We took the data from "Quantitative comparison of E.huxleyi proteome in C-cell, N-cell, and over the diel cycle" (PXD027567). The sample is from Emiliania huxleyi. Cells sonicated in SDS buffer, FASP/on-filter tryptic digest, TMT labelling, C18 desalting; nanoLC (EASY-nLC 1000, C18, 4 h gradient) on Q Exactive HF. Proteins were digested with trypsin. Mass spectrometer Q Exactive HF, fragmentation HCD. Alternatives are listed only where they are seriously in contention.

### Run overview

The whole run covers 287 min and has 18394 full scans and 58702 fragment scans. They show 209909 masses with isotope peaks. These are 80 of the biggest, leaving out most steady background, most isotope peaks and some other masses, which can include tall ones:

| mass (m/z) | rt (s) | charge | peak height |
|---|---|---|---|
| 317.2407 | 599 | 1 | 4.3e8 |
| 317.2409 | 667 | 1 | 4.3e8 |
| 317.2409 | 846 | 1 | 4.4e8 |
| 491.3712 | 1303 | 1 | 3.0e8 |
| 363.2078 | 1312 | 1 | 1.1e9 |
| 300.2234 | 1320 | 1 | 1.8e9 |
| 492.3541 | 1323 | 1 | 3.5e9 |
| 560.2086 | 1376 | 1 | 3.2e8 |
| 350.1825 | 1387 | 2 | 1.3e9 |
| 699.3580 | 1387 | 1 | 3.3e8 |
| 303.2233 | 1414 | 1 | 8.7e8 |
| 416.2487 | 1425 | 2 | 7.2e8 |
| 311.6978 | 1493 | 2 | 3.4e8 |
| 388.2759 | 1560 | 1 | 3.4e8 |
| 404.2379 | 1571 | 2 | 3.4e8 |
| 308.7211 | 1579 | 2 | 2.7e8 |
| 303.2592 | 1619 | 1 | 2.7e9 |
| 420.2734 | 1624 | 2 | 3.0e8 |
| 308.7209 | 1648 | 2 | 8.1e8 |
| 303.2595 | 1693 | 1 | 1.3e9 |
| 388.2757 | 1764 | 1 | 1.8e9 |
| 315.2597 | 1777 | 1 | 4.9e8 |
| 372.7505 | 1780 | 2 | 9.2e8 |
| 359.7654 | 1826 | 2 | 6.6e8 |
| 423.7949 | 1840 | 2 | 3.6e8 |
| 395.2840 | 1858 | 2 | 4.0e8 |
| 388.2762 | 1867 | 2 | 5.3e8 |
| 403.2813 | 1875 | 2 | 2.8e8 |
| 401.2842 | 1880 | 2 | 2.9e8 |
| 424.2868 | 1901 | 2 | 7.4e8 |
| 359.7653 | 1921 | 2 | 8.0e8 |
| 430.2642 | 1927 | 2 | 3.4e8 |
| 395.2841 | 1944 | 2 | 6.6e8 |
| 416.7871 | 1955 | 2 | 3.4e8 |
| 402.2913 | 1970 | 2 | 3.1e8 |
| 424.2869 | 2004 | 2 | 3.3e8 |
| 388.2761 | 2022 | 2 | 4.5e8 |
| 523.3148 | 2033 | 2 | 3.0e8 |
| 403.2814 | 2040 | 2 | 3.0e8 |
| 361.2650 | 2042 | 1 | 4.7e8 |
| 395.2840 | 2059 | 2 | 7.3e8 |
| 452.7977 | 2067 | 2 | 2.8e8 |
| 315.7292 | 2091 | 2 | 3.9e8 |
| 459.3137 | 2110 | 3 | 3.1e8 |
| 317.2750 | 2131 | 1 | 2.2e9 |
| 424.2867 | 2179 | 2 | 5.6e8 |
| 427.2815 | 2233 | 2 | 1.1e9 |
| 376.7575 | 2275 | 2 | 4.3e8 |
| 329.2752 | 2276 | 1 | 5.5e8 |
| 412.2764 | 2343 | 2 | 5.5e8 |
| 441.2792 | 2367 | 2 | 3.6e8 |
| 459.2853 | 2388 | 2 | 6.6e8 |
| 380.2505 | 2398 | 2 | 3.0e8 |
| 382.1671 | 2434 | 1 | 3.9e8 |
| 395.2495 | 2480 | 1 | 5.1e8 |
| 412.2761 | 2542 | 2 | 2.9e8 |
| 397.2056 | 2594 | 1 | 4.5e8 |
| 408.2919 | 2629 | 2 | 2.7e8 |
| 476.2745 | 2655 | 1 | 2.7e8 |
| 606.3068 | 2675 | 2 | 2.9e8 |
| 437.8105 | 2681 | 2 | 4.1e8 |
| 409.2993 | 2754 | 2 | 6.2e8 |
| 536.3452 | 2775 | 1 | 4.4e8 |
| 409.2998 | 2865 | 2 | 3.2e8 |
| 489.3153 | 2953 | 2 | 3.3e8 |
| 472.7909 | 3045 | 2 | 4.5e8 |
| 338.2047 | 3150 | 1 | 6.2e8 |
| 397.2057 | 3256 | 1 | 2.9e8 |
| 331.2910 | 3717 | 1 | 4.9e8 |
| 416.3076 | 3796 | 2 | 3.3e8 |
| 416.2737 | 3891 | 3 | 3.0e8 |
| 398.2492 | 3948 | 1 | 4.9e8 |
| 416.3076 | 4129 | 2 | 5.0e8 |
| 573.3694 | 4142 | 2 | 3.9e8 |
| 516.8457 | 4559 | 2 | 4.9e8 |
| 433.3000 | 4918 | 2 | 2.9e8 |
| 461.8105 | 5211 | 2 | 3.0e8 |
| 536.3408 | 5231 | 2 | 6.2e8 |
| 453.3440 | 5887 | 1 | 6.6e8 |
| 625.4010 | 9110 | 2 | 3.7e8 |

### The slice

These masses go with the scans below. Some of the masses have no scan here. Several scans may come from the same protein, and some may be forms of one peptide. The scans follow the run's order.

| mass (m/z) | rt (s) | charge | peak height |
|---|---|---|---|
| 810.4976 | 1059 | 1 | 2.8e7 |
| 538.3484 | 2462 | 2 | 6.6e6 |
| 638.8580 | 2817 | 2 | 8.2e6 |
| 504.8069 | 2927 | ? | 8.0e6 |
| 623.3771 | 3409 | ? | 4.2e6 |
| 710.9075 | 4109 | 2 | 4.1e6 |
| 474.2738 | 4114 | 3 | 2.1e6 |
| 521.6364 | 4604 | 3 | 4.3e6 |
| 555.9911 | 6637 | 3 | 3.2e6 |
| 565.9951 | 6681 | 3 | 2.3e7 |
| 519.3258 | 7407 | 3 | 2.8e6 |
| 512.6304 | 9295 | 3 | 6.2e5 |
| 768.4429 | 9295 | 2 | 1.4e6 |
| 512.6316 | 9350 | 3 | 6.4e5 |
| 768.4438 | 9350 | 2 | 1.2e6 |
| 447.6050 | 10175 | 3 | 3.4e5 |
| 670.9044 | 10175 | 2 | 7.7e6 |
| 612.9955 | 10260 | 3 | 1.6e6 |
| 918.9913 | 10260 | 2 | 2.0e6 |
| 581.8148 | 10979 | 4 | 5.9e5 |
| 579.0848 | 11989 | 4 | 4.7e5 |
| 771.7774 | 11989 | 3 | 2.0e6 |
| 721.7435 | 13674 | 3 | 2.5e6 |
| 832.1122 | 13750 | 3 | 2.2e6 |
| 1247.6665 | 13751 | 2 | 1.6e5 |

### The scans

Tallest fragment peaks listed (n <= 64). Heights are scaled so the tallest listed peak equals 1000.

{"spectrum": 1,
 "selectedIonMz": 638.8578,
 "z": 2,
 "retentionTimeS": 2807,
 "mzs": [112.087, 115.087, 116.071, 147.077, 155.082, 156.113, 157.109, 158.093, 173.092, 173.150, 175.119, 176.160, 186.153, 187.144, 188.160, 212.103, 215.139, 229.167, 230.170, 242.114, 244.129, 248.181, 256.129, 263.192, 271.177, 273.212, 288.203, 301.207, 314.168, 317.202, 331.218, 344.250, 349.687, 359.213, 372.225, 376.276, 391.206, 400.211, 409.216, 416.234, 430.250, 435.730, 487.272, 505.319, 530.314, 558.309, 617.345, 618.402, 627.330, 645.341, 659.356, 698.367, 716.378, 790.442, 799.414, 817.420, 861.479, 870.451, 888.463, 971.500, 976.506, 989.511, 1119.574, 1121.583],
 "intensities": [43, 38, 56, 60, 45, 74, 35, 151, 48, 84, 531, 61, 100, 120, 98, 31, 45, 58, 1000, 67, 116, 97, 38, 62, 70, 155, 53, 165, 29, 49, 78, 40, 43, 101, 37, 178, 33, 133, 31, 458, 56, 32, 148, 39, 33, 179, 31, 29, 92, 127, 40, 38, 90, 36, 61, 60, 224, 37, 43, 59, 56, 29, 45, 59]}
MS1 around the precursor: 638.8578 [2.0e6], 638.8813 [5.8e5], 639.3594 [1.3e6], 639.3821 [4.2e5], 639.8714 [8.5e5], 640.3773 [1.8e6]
First choice: (+229.16)-ADAASATATLR (0.99)
From: glycine--tRNA ligase (EMIHUDRAFT_454835, R1DQ22)
Peaks accounted for:
112.087  imm R-NH3
155.082  internal AT-H2O
157.109  y1-H2O
158.093  y1-NH3
173.092  internal AT
175.119  y1
187.144  internal TL-CO
215.139  internal TL
230.170  whole tag
244.129  internal ATA
271.177  y2-NH3
273.212  a1
288.203  y2
301.207  b1
372.225  y3-NH3
416.234  b2
487.272  b3
530.314  a4
558.309  b4
617.345  a5
627.330  b5-H2O
645.341  b5
698.367  b6-H2O
716.378  b6
790.442  y8
799.414  b7-H2O
817.420  b7
861.479  y9
870.451  b8-H2O
888.463  b8
971.500  b9-H2O
976.506  y10
989.511  b9

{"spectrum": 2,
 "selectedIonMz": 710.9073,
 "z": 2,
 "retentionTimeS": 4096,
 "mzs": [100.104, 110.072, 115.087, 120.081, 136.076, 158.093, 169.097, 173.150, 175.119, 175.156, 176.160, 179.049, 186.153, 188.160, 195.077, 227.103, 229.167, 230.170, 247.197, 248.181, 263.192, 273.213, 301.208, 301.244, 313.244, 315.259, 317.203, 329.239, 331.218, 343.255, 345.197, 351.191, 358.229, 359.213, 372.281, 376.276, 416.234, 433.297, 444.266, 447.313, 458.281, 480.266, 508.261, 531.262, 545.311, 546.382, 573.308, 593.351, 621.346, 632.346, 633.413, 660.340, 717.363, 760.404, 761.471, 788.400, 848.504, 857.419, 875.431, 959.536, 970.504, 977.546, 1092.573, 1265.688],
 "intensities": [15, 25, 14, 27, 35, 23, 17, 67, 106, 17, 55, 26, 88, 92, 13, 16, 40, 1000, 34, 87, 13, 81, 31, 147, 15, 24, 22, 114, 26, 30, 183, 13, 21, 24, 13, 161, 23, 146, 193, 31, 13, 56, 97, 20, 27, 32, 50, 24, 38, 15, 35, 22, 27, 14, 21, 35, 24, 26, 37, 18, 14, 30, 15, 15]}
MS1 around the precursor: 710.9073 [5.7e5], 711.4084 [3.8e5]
First choice: (+229.16)-VDESGASIGK(+229.16) (0.99)
From: glycine--tRNA ligase (EMIHUDRAFT_454835, R1DQ22)
Peaks accounted for:
230.170  whole tag
301.244  a1
329.239  b1
376.276  y1
433.297  y2
444.266  b2
545.311  a3
546.382  y3
573.308  b3
632.346  a4
633.413  y4
660.340  b4
717.363  b5
760.404  a6
761.471  y6
788.400  b6
848.504  y7
857.419  b7-H2O
875.431  b7
959.536  y8-H2O
970.504  b8-H2O
977.546  y8
1092.573  y9

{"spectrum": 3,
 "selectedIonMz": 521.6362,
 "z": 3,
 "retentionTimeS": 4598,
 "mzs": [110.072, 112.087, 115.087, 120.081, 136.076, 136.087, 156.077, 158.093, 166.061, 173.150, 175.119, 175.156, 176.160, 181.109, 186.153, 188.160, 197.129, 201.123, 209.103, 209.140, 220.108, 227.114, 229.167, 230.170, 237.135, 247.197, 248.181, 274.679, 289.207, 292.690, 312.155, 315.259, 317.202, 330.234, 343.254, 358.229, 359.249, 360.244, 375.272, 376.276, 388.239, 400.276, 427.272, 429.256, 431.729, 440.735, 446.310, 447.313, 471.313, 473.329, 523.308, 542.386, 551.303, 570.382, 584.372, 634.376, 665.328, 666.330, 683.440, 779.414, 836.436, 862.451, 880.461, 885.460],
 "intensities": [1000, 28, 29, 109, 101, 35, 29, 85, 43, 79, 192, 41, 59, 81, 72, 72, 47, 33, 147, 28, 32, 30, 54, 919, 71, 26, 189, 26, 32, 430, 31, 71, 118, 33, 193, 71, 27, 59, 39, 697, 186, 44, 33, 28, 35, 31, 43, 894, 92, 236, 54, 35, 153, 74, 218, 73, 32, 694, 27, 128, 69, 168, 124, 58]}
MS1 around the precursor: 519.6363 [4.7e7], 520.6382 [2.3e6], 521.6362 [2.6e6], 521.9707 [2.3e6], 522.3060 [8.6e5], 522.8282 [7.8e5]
First choice: (+229.16)-SAYDLTVHAK(+229.16) (0.99)
From: glycine--tRNA ligase (EMIHUDRAFT_454835, R1DQ22)
Peaks accounted for:
110.072  imm H
136.076  imm Y
181.109  internal HA-CO
201.123  internal TV
209.103  internal HA
209.140  internal VH-CO
230.170  whole tag
237.135  internal VH
289.207  a1
292.690  y3^2
317.202  b1
359.249  y1-NH3
360.244  a2
376.276  y1
388.239  b2
447.313  y2
523.308  a3
551.303  b3
584.372  y3
666.330  b4
683.440  y4
779.414  b5
862.451  b6-H2O
880.461  b6

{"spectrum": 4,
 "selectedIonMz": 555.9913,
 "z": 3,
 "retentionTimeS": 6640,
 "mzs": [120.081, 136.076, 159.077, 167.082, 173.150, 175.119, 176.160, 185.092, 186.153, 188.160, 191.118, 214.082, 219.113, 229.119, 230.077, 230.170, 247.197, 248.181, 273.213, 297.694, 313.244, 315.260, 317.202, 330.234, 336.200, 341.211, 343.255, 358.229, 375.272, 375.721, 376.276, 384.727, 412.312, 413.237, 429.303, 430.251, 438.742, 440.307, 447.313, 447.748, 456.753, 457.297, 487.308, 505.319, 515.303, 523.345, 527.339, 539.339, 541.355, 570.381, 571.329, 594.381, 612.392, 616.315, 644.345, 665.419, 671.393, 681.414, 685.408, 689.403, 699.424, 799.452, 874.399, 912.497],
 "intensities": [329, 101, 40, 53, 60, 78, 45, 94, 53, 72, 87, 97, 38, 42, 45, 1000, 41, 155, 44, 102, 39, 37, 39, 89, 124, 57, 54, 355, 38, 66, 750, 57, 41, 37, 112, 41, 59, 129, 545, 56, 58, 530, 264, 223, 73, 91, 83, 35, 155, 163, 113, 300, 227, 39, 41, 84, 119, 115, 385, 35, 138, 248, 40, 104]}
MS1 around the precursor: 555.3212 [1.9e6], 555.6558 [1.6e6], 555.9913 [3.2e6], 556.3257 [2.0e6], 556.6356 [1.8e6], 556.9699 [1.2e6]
First choice: (+229.16)-PITASSGSAAFAK(+229.16) (0.99)
From: glycine--tRNA ligase (EMIHUDRAFT_454835, R1DQ22)
Peaks accounted for:
120.081  imm F
230.170  whole tag
297.694  y3^2
376.276  y1
412.312  a2
429.303  y2-H2O
440.307  b2
447.313  y2
523.345  b3-H2O
541.355  b3
594.381  y3
612.392  b4
665.419  y4
681.414  b5-H2O
699.424  b5
912.497  b8-H2O

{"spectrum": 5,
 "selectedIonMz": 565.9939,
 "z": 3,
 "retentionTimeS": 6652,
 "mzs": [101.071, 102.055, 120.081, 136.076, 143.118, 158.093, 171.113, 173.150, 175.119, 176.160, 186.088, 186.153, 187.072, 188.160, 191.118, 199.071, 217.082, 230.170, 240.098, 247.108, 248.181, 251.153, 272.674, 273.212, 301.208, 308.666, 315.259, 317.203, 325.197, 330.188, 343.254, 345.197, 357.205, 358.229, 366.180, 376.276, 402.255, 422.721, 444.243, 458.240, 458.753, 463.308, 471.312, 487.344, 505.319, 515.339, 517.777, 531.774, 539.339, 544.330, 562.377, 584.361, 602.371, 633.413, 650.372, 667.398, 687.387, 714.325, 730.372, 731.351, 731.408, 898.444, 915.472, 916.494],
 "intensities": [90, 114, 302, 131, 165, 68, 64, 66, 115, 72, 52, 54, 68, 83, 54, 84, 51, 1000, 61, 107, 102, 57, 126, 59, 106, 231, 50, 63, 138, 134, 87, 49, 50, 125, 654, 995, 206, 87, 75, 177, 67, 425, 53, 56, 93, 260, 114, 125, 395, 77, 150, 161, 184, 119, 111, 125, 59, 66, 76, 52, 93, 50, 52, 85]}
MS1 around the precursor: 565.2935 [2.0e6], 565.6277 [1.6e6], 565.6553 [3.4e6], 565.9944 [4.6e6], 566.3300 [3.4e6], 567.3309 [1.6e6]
First choice: (+229.16)-ATLSEQGLQYK(+229.16) (0.99)
From: glycine--tRNA ligase (EMIHUDRAFT_454835, R1DQ22)
Peaks accounted for:
101.071  imm Q
102.055  imm E
136.076  imm Y
230.170  whole tag
273.212  a1
301.208  b1
376.276  y1
402.255  b2
487.344  a3
515.339  b3
539.339  y2
584.361  b4-H2O
602.371  b4
650.372  y3-NH3
667.398  y3
731.408  b5
916.494  b7

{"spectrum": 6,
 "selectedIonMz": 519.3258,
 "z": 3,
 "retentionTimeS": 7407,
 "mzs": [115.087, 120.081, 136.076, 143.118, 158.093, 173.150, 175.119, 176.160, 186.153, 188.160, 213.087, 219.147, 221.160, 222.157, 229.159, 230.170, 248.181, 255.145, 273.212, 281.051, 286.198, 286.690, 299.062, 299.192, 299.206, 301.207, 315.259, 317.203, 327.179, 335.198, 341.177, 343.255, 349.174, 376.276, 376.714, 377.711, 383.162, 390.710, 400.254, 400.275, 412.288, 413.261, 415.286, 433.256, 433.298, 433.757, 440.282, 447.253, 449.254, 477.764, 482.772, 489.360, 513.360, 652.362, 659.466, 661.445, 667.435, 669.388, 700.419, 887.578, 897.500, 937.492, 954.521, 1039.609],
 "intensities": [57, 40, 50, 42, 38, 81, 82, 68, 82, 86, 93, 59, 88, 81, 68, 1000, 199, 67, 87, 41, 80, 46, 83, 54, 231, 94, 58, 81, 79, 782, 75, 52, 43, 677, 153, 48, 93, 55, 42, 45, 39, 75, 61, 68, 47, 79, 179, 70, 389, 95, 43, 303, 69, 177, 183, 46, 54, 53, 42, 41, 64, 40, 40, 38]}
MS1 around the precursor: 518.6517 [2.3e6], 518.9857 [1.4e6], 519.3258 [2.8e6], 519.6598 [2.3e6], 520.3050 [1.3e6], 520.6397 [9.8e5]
First choice: (+229.16)-ARPDLDGLIK(+229.16) (0.99)
From: glycine--tRNA ligase (EMIHUDRAFT_454835, R1DQ22)
Peaks accounted for:
213.087  internal PD
229.159  b2^2
230.170  whole tag
273.212  a1
301.207  b1
335.198  b4^2
376.276  y1
440.282  b2-NH3
449.254  b6^2
477.764  b7^2
489.360  y2
652.362  b4-NH3
659.466  y4
669.388  b4
887.578  y6
897.500  b6
937.492  b7-NH3
954.521  b7

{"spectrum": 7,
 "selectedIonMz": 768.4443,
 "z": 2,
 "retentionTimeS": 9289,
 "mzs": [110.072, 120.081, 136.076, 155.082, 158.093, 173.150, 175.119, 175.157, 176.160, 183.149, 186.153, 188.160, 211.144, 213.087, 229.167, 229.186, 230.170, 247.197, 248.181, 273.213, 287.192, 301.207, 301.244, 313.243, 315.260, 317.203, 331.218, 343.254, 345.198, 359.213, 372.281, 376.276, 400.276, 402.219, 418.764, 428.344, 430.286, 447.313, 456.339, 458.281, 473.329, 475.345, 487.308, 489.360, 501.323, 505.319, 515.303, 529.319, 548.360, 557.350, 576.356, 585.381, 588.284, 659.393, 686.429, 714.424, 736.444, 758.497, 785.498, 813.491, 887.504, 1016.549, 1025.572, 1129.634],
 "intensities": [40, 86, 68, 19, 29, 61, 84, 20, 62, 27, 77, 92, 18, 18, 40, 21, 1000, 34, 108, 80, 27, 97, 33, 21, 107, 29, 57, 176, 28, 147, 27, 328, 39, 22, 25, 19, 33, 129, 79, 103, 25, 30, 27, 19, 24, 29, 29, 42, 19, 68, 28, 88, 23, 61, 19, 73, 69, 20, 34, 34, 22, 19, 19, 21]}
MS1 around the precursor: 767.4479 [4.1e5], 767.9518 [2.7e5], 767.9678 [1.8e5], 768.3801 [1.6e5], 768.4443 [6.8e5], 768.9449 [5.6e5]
First choice: (+229.16)-LLEEVM(+15.99)EAK(+229.16) (0.95)
From: glycine--tRNA ligase (EMIHUDRAFT_454835, R1DQ22)
Peaks accounted for:
230.170  whole tag
315.260  a1
343.254  b1
376.276  y1
428.344  a2
430.286  y2-NH3
447.313  y2
456.339  b2
576.356  y3
585.381  b3
659.393  y4-CH4SO
686.429  a4
714.424  b4
736.444  precursor-CH4SO^2
785.498  a5
813.491  b5
887.504  y6-CH4SO
1016.549  y7-CH4SO
1025.572  b7-CH4SO
1129.634  y8-CH4SO

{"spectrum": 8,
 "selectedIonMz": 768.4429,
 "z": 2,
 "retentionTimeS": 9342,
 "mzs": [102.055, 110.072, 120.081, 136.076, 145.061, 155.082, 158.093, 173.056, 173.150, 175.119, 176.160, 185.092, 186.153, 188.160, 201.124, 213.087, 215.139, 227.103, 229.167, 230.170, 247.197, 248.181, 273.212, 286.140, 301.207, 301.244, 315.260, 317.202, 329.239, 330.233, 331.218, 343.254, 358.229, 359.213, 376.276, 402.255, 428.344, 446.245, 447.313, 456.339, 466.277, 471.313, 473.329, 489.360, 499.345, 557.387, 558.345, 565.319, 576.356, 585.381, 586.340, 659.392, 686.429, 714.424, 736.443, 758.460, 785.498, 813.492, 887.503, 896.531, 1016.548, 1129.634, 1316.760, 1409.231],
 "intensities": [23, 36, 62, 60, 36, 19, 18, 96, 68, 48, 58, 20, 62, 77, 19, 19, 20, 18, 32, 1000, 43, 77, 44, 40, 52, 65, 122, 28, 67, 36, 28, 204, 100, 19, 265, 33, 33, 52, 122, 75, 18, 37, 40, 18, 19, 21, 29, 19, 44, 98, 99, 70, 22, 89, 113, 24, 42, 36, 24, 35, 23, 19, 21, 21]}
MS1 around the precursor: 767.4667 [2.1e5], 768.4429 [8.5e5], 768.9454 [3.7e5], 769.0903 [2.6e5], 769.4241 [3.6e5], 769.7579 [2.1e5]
The same precursor as scan 7. The peaks in common include scan 7's b1, b2, b3, b4, b5, y1, y2 and y3.
First choice: (+229.16)-LLEEVM(+15.99)EAK(+229.16) (0.98)
From: glycine--tRNA ligase (EMIHUDRAFT_454835, R1DQ22)
Peaks accounted for:
102.055  imm E
230.170  whole tag
315.260  a1
343.254  b1
376.276  y1
428.344  a2
447.313  y2
456.339  b2
557.387  a3
558.345  y3-H2O
576.356  y3
585.381  b3
659.392  y4-CH4SO
686.429  a4
714.424  b4
736.443  precursor-CH4SO^2
758.460  y5-CH4SO
785.498  a5
813.492  b5
887.503  y6-CH4SO
896.531  b6-CH4SO
1016.548  y7-CH4SO
1129.634  y8-CH4SO

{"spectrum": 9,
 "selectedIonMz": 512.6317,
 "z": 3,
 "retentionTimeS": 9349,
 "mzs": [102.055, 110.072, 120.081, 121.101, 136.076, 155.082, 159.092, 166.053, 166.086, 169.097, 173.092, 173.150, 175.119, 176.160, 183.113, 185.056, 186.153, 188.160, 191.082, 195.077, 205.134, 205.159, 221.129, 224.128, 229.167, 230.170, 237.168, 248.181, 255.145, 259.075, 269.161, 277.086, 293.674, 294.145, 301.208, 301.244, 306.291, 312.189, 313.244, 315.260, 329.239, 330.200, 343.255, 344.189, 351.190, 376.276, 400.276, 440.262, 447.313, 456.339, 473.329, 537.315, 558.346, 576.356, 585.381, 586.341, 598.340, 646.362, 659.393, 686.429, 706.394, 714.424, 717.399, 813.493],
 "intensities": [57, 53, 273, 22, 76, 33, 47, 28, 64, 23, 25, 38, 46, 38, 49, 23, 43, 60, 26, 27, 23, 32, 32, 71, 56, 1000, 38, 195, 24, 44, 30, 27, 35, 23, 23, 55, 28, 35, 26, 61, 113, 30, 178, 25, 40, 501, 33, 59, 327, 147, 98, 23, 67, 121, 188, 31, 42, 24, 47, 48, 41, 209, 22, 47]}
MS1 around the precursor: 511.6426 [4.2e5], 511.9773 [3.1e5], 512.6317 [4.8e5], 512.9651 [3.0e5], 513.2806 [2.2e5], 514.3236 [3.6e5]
The same neutral mass as scan 7, at another charge. Recurring here: that scan's b1, b2, b3, b4, b5, y1, y2 and y3.
First choice: (+229.16)-LLEEVM(+15.99)EAK(+229.16) (0.98)
From: glycine--tRNA ligase (EMIHUDRAFT_454835, R1DQ22)
Peaks accounted for:
102.055  imm E
230.170  whole tag
315.260  a1
343.255  b1
376.276  y1
447.313  y2
456.339  b2
558.346  y3-H2O
576.356  y3
585.381  b3
659.393  y4-CH4SO
686.429  a4
714.424  b4
813.493  b5

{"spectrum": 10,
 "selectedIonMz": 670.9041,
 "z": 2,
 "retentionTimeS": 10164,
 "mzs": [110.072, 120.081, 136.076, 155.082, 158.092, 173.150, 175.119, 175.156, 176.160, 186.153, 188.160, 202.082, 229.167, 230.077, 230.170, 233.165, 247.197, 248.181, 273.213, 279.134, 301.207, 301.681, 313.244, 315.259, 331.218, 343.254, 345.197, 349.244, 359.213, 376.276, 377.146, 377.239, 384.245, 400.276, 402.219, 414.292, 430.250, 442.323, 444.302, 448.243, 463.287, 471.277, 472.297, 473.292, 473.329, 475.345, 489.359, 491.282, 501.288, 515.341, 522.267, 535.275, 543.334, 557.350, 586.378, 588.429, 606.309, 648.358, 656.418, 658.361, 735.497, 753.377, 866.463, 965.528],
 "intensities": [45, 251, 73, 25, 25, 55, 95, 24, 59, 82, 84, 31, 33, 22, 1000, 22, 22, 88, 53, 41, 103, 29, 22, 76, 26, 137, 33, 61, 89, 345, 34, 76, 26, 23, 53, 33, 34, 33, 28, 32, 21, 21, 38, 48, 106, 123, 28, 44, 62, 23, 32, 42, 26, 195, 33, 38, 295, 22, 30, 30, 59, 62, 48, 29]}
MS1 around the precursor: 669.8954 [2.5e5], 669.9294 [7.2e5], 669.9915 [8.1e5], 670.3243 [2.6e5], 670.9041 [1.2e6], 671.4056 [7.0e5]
First choice: (+229.16)-FNDFIVK(+229.16) (0.99)
From: glycine--tRNA ligase (EMIHUDRAFT_454835, R1DQ22)
Peaks accounted for:
120.081  imm F
230.170  whole tag
349.244  a1
376.276  y1
377.146  internal NDF
377.239  b1
463.287  a2
475.345  y2
491.282  b2
588.429  y3
606.309  b3
735.497  y4
753.377  b4
866.463  b5
965.528  b6

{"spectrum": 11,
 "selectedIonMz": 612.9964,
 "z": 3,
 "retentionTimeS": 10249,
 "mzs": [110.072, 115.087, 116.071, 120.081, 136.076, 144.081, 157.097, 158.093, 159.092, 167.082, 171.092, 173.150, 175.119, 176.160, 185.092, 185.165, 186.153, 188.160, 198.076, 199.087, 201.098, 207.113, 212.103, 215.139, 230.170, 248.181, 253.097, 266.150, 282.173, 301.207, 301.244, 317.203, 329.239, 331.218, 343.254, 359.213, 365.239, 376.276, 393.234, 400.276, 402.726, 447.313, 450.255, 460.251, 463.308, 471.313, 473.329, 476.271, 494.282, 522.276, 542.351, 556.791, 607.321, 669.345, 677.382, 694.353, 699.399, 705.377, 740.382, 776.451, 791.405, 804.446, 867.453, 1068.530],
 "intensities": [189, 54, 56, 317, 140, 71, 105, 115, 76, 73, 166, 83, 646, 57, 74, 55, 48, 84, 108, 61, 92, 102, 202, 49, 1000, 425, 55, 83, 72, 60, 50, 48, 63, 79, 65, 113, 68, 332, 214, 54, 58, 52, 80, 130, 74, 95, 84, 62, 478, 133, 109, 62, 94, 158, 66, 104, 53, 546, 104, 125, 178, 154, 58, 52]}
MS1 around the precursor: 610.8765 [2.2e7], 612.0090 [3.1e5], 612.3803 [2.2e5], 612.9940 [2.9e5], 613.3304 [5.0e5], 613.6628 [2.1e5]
First choice: (+229.16)-YTPNVIEPSFGIDR (0.99)
From: glycine--tRNA ligase (EMIHUDRAFT_454835, R1DQ22)
Peaks accounted for:
120.081  imm F
136.076  imm Y
158.093  y1-NH3
175.119  y1
230.170  whole tag
365.239  a1
393.234  b1
460.251  y4
476.271  b2-H2O
494.282  b2
607.321  y5
677.382  a4
694.353  y6
705.377  b4
776.451  a5
791.405  y7
804.446  b5

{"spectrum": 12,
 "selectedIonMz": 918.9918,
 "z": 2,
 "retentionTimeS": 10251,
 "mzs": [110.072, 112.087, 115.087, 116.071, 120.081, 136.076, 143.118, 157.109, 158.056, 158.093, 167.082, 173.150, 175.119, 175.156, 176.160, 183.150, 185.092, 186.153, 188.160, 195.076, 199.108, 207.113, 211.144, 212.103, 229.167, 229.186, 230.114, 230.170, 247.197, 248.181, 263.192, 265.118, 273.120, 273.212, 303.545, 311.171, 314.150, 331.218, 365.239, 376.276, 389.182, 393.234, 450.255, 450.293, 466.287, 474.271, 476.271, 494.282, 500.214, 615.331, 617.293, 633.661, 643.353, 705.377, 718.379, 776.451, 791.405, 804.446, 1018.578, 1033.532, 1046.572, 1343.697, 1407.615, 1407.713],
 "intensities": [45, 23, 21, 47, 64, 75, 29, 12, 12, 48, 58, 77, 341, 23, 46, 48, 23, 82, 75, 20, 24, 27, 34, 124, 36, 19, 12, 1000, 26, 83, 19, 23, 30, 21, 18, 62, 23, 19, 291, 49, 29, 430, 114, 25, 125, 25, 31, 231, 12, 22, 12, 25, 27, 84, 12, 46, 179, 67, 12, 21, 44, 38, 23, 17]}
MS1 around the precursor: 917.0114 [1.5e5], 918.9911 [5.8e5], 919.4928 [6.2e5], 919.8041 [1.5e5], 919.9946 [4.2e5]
Same neutral mass as scan 11, in a different charge state and at about the same time. Recurring here: that scan's b1, b2, b4, b5, y1 and y7.
First choice: (+229.16)-YTPNVIEPSFGIDR (0.90)
From: glycine--tRNA ligase (EMIHUDRAFT_454835, R1DQ22)
Peaks accounted for:
112.087  imm R-NH3
120.081  imm F
136.076  imm Y
157.109  y1-H2O
158.093  y1-NH3
167.082  internal PS-H2O
175.119  y1
185.092  internal PS
199.108  internal TP
212.103  internal PN
230.170  whole tag
273.120  y2-NH3
311.171  internal PNV
365.239  a1
389.182  internal PSFG
393.234  b1
466.287  a2
476.271  b2-H2O
494.282  b2
617.293  internal PSFGID
705.377  b4
776.451  a5
791.405  y7
804.446  b5
1018.578  a7
1033.532  y9
1046.572  b7
1343.697  y12

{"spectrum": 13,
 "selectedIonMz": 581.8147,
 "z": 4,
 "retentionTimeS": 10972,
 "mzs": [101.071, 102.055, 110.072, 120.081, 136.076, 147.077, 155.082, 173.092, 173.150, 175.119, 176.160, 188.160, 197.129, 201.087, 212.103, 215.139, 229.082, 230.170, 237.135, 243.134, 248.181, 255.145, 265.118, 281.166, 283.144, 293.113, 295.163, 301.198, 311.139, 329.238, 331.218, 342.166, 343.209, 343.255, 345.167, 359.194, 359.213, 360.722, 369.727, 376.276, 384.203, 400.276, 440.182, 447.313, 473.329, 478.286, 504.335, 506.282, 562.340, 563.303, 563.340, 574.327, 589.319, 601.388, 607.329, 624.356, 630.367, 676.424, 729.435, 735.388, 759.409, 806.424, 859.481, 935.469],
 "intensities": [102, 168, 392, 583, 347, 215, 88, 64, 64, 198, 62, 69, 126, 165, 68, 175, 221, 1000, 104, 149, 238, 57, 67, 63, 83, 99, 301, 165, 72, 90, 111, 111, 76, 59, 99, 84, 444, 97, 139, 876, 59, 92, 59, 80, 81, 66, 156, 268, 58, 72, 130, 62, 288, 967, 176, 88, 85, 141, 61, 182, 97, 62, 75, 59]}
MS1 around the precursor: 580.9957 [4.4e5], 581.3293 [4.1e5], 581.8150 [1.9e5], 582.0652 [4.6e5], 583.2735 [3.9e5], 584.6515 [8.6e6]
First choice: (+229.16)-EFTQAEIEYFVHPQK(+229.16) (0.99)
From: glycine--tRNA ligase (EMIHUDRAFT_454835, R1DQ22)
Peaks accounted for:
101.071  imm Q
102.055  imm E
110.072  imm H
120.081  imm F
136.076  imm Y
173.092  internal AE-CO
201.087  internal AE
215.139  internal EI-CO
230.170  whole tag
237.135  internal VH
243.134  internal EI
265.118  internal EY-CO
283.144  internal YF-CO
293.113  internal EY
301.198  y3^2
311.139  internal YF
331.218  a1
359.213  b1
369.727  y4^2
376.276  y1
384.203  internal FVH
440.182  internal EYF
478.286  a2
504.335  y2
506.282  b2
574.327  y7^2
589.319  b3-H2O
601.388  y3
607.329  b3
735.388  b4
806.424  b5
935.469  b6

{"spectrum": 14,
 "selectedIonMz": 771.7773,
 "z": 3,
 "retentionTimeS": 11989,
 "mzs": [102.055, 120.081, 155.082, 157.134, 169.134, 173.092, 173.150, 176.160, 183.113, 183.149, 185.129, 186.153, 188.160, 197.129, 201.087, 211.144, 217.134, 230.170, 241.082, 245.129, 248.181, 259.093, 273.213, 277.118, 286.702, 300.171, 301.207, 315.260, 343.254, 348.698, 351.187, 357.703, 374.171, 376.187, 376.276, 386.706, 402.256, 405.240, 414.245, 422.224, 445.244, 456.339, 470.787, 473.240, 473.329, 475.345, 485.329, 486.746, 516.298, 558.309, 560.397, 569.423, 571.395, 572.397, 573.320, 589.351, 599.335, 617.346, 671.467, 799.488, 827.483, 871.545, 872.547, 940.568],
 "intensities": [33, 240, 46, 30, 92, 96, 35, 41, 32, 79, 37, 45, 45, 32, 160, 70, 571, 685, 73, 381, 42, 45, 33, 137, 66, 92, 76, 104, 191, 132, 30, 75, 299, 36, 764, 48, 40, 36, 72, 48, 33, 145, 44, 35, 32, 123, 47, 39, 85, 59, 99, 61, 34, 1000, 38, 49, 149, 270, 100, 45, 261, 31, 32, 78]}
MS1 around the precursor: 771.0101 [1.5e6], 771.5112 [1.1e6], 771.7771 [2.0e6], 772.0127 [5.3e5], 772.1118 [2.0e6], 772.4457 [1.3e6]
First choice: (+229.16)-ATNTPLIAEEPFEVPVK(+229.16) (0.99)
From: glycine--tRNA ligase (EMIHUDRAFT_454835, R1DQ22)
Peaks accounted for:
102.055  imm E
120.081  imm F
157.134  internal IA-CO
169.134  internal VP-CO
173.092  internal AE-CO
183.149  internal PL-CO
185.129  internal IA
197.129  internal VP
201.087  internal AE
211.144  internal PL
217.134  internal PF-CO
230.170  whole tag
241.082  internal EE-H2O
245.129  internal PF
259.093  internal EE
273.213  a1
277.118  internal FE
286.702  y3^2
301.207  b1
374.171  internal EPF
376.187  internal FEV
376.276  y1
402.256  b2
473.240  internal PFEV
475.345  y2
516.298  b3
572.397  y3
589.351  a4
599.335  b4-H2O
617.346  b4
671.467  y4
799.488  a6
827.483  b6
940.568  b7

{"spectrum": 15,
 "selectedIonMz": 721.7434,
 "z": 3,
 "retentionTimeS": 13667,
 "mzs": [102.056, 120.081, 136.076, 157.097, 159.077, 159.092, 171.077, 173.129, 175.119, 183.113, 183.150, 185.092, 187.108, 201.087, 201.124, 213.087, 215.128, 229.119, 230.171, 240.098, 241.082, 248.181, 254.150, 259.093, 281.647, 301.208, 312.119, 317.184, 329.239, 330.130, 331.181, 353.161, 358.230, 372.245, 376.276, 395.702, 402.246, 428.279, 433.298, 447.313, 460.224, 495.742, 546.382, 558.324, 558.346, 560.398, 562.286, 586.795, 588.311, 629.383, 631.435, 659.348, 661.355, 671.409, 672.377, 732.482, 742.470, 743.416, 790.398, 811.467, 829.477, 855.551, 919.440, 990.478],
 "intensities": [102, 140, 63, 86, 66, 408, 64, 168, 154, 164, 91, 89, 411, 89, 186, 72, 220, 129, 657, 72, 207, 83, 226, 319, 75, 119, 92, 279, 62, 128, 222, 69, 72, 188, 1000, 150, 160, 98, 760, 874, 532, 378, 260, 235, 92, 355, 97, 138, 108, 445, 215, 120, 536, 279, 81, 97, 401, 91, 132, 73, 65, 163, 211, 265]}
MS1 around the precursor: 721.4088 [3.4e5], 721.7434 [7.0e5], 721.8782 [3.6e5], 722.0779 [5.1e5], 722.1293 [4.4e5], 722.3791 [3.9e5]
First choice: (+229.16)-QM(+15.99)GVEEALSAAVTALAK(+229.16) (0.99)
From: glycine--tRNA ligase (EMIHUDRAFT_454835, R1DQ22)
Peaks accounted for:
102.056  imm E
230.171  whole tag
312.119  internal EEA-H2O
330.130  internal EEA
358.230  b1
376.276  y1
447.313  y2
560.398  y3
562.286  b3
631.435  y4
661.355  b4
732.482  y5
743.416  y13-NH3^2
790.398  b5
919.440  b6
990.478  b7

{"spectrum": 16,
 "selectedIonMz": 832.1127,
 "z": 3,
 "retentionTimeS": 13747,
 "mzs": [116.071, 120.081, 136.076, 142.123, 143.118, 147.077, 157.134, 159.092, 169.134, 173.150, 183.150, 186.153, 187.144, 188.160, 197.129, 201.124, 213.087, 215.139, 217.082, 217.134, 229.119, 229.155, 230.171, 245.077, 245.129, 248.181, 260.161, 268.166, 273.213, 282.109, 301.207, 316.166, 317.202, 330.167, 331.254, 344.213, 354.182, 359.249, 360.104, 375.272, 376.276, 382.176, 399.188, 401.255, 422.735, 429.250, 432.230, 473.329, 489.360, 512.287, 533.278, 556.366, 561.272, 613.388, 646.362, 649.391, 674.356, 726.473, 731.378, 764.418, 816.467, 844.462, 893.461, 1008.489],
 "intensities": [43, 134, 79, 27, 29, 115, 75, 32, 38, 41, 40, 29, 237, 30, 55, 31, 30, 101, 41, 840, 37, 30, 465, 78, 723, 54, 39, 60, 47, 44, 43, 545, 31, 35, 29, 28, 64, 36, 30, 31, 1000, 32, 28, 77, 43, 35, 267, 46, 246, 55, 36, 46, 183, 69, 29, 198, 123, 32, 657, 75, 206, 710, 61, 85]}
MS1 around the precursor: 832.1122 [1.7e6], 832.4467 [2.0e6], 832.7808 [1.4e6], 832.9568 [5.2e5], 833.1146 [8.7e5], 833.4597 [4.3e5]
First choice: (+229.16)-SDELGIPFAITIDEDC(+57.02)LK(+229.16) (0.99)
From: glycine--tRNA ligase (EMIHUDRAFT_454835, R1DQ22)
Peaks accounted for:
120.081  imm F
187.144  internal IT-CO
197.129  internal IT-H2O
201.124  internal ID-CO
215.139  internal IT
217.082  internal DE-CO
217.134  internal PF-CO
229.119  internal ID
230.171  whole tag
245.077  internal DE
245.129  internal PF
268.166  internal GIP
316.166  internal PFA
317.202  b1
330.167  internal TID
359.249  y1-NH3
360.104  internal DED
376.276  y1
429.250  internal IPFA
432.230  b2
489.360  y2
533.278  a3
561.272  b3
646.362  a4
649.391  y3
674.356  b4
731.378  b5
764.418  y4
816.467  a6
844.462  b6
893.461  y5
1008.489  y6

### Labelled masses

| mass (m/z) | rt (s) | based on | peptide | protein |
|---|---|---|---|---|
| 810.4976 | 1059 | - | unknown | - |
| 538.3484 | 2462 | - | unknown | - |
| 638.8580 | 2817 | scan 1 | (+229.16)-ADAASATATLR | glycine--tRNA ligase (R1DQ22) |
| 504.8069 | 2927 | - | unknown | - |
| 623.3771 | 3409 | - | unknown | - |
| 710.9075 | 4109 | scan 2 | (+229.16)-VDESGASIGK(+229.16) | glycine--tRNA ligase (R1DQ22) |
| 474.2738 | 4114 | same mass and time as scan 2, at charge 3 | (+229.16)-VDESGASIGK(+229.16) | glycine--tRNA ligase (R1DQ22) |
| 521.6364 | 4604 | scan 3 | (+229.16)-SAYDLTVHAK(+229.16) | glycine--tRNA ligase (R1DQ22) |
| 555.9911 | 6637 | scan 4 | (+229.16)-PITASSGSAAFAK(+229.16) | glycine--tRNA ligase (R1DQ22) |
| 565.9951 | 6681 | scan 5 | (+229.16)-ATLSEQGLQYK(+229.16) | glycine--tRNA ligase (R1DQ22) |
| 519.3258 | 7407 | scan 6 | (+229.16)-ARPDLDGLIK(+229.16) | glycine--tRNA ligase (R1DQ22) |
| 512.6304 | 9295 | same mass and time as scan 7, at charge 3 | (+229.16)-LLEEVM(+15.99)EAK(+229.16) | glycine--tRNA ligase (R1DQ22) |
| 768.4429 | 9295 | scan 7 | (+229.16)-LLEEVM(+15.99)EAK(+229.16) | glycine--tRNA ligase (R1DQ22) |
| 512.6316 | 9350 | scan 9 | (+229.16)-LLEEVM(+15.99)EAK(+229.16) | glycine--tRNA ligase (R1DQ22) |
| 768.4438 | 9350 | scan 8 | (+229.16)-LLEEVM(+15.99)EAK(+229.16) | glycine--tRNA ligase (R1DQ22) |
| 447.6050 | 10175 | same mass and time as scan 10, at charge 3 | (+229.16)-FNDFIVK(+229.16) | glycine--tRNA ligase (R1DQ22) |
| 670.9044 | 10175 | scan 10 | (+229.16)-FNDFIVK(+229.16) | glycine--tRNA ligase (R1DQ22) |
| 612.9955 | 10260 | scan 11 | (+229.16)-YTPNVIEPSFGIDR | glycine--tRNA ligase (R1DQ22) |
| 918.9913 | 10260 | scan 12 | (+229.16)-YTPNVIEPSFGIDR | glycine--tRNA ligase (R1DQ22) |
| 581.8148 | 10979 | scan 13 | (+229.16)-EFTQAEIEYFVHPQK(+229.16) | glycine--tRNA ligase (R1DQ22) |
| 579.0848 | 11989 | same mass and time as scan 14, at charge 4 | (+229.16)-ATNTPLIAEEPFEVPVK(+229.16) | glycine--tRNA ligase (R1DQ22) |
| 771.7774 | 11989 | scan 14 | (+229.16)-ATNTPLIAEEPFEVPVK(+229.16) | glycine--tRNA ligase (R1DQ22) |
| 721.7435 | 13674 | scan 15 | (+229.16)-QM(+15.99)GVEEALSAAVTALAK(+229.16) | glycine--tRNA ligase (R1DQ22) |
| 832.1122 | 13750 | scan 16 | (+229.16)-SDELGIPFAITIDEDC(+57.02)LK(+229.16) | glycine--tRNA ligase (R1DQ22) |
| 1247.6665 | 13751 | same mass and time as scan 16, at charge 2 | (+229.16)-SDELGIPFAITIDEDC(+57.02)LK(+229.16) | glycine--tRNA ligase (R1DQ22) |

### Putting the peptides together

- Scans 1, 2, 3, 4, 5, 6, 7, 8, 9, 10, 11, 12, 13, 14, 15 and 16: 13 peptides of glycine--tRNA ligase (EMIHUDRAFT_454835, R1DQ22). These scans cover residues 2-24, 93-99, 113-121, 241-255, 362-388, 438-451, 528-548, 553-570, 574-584 and 635-651 of its 668 residues.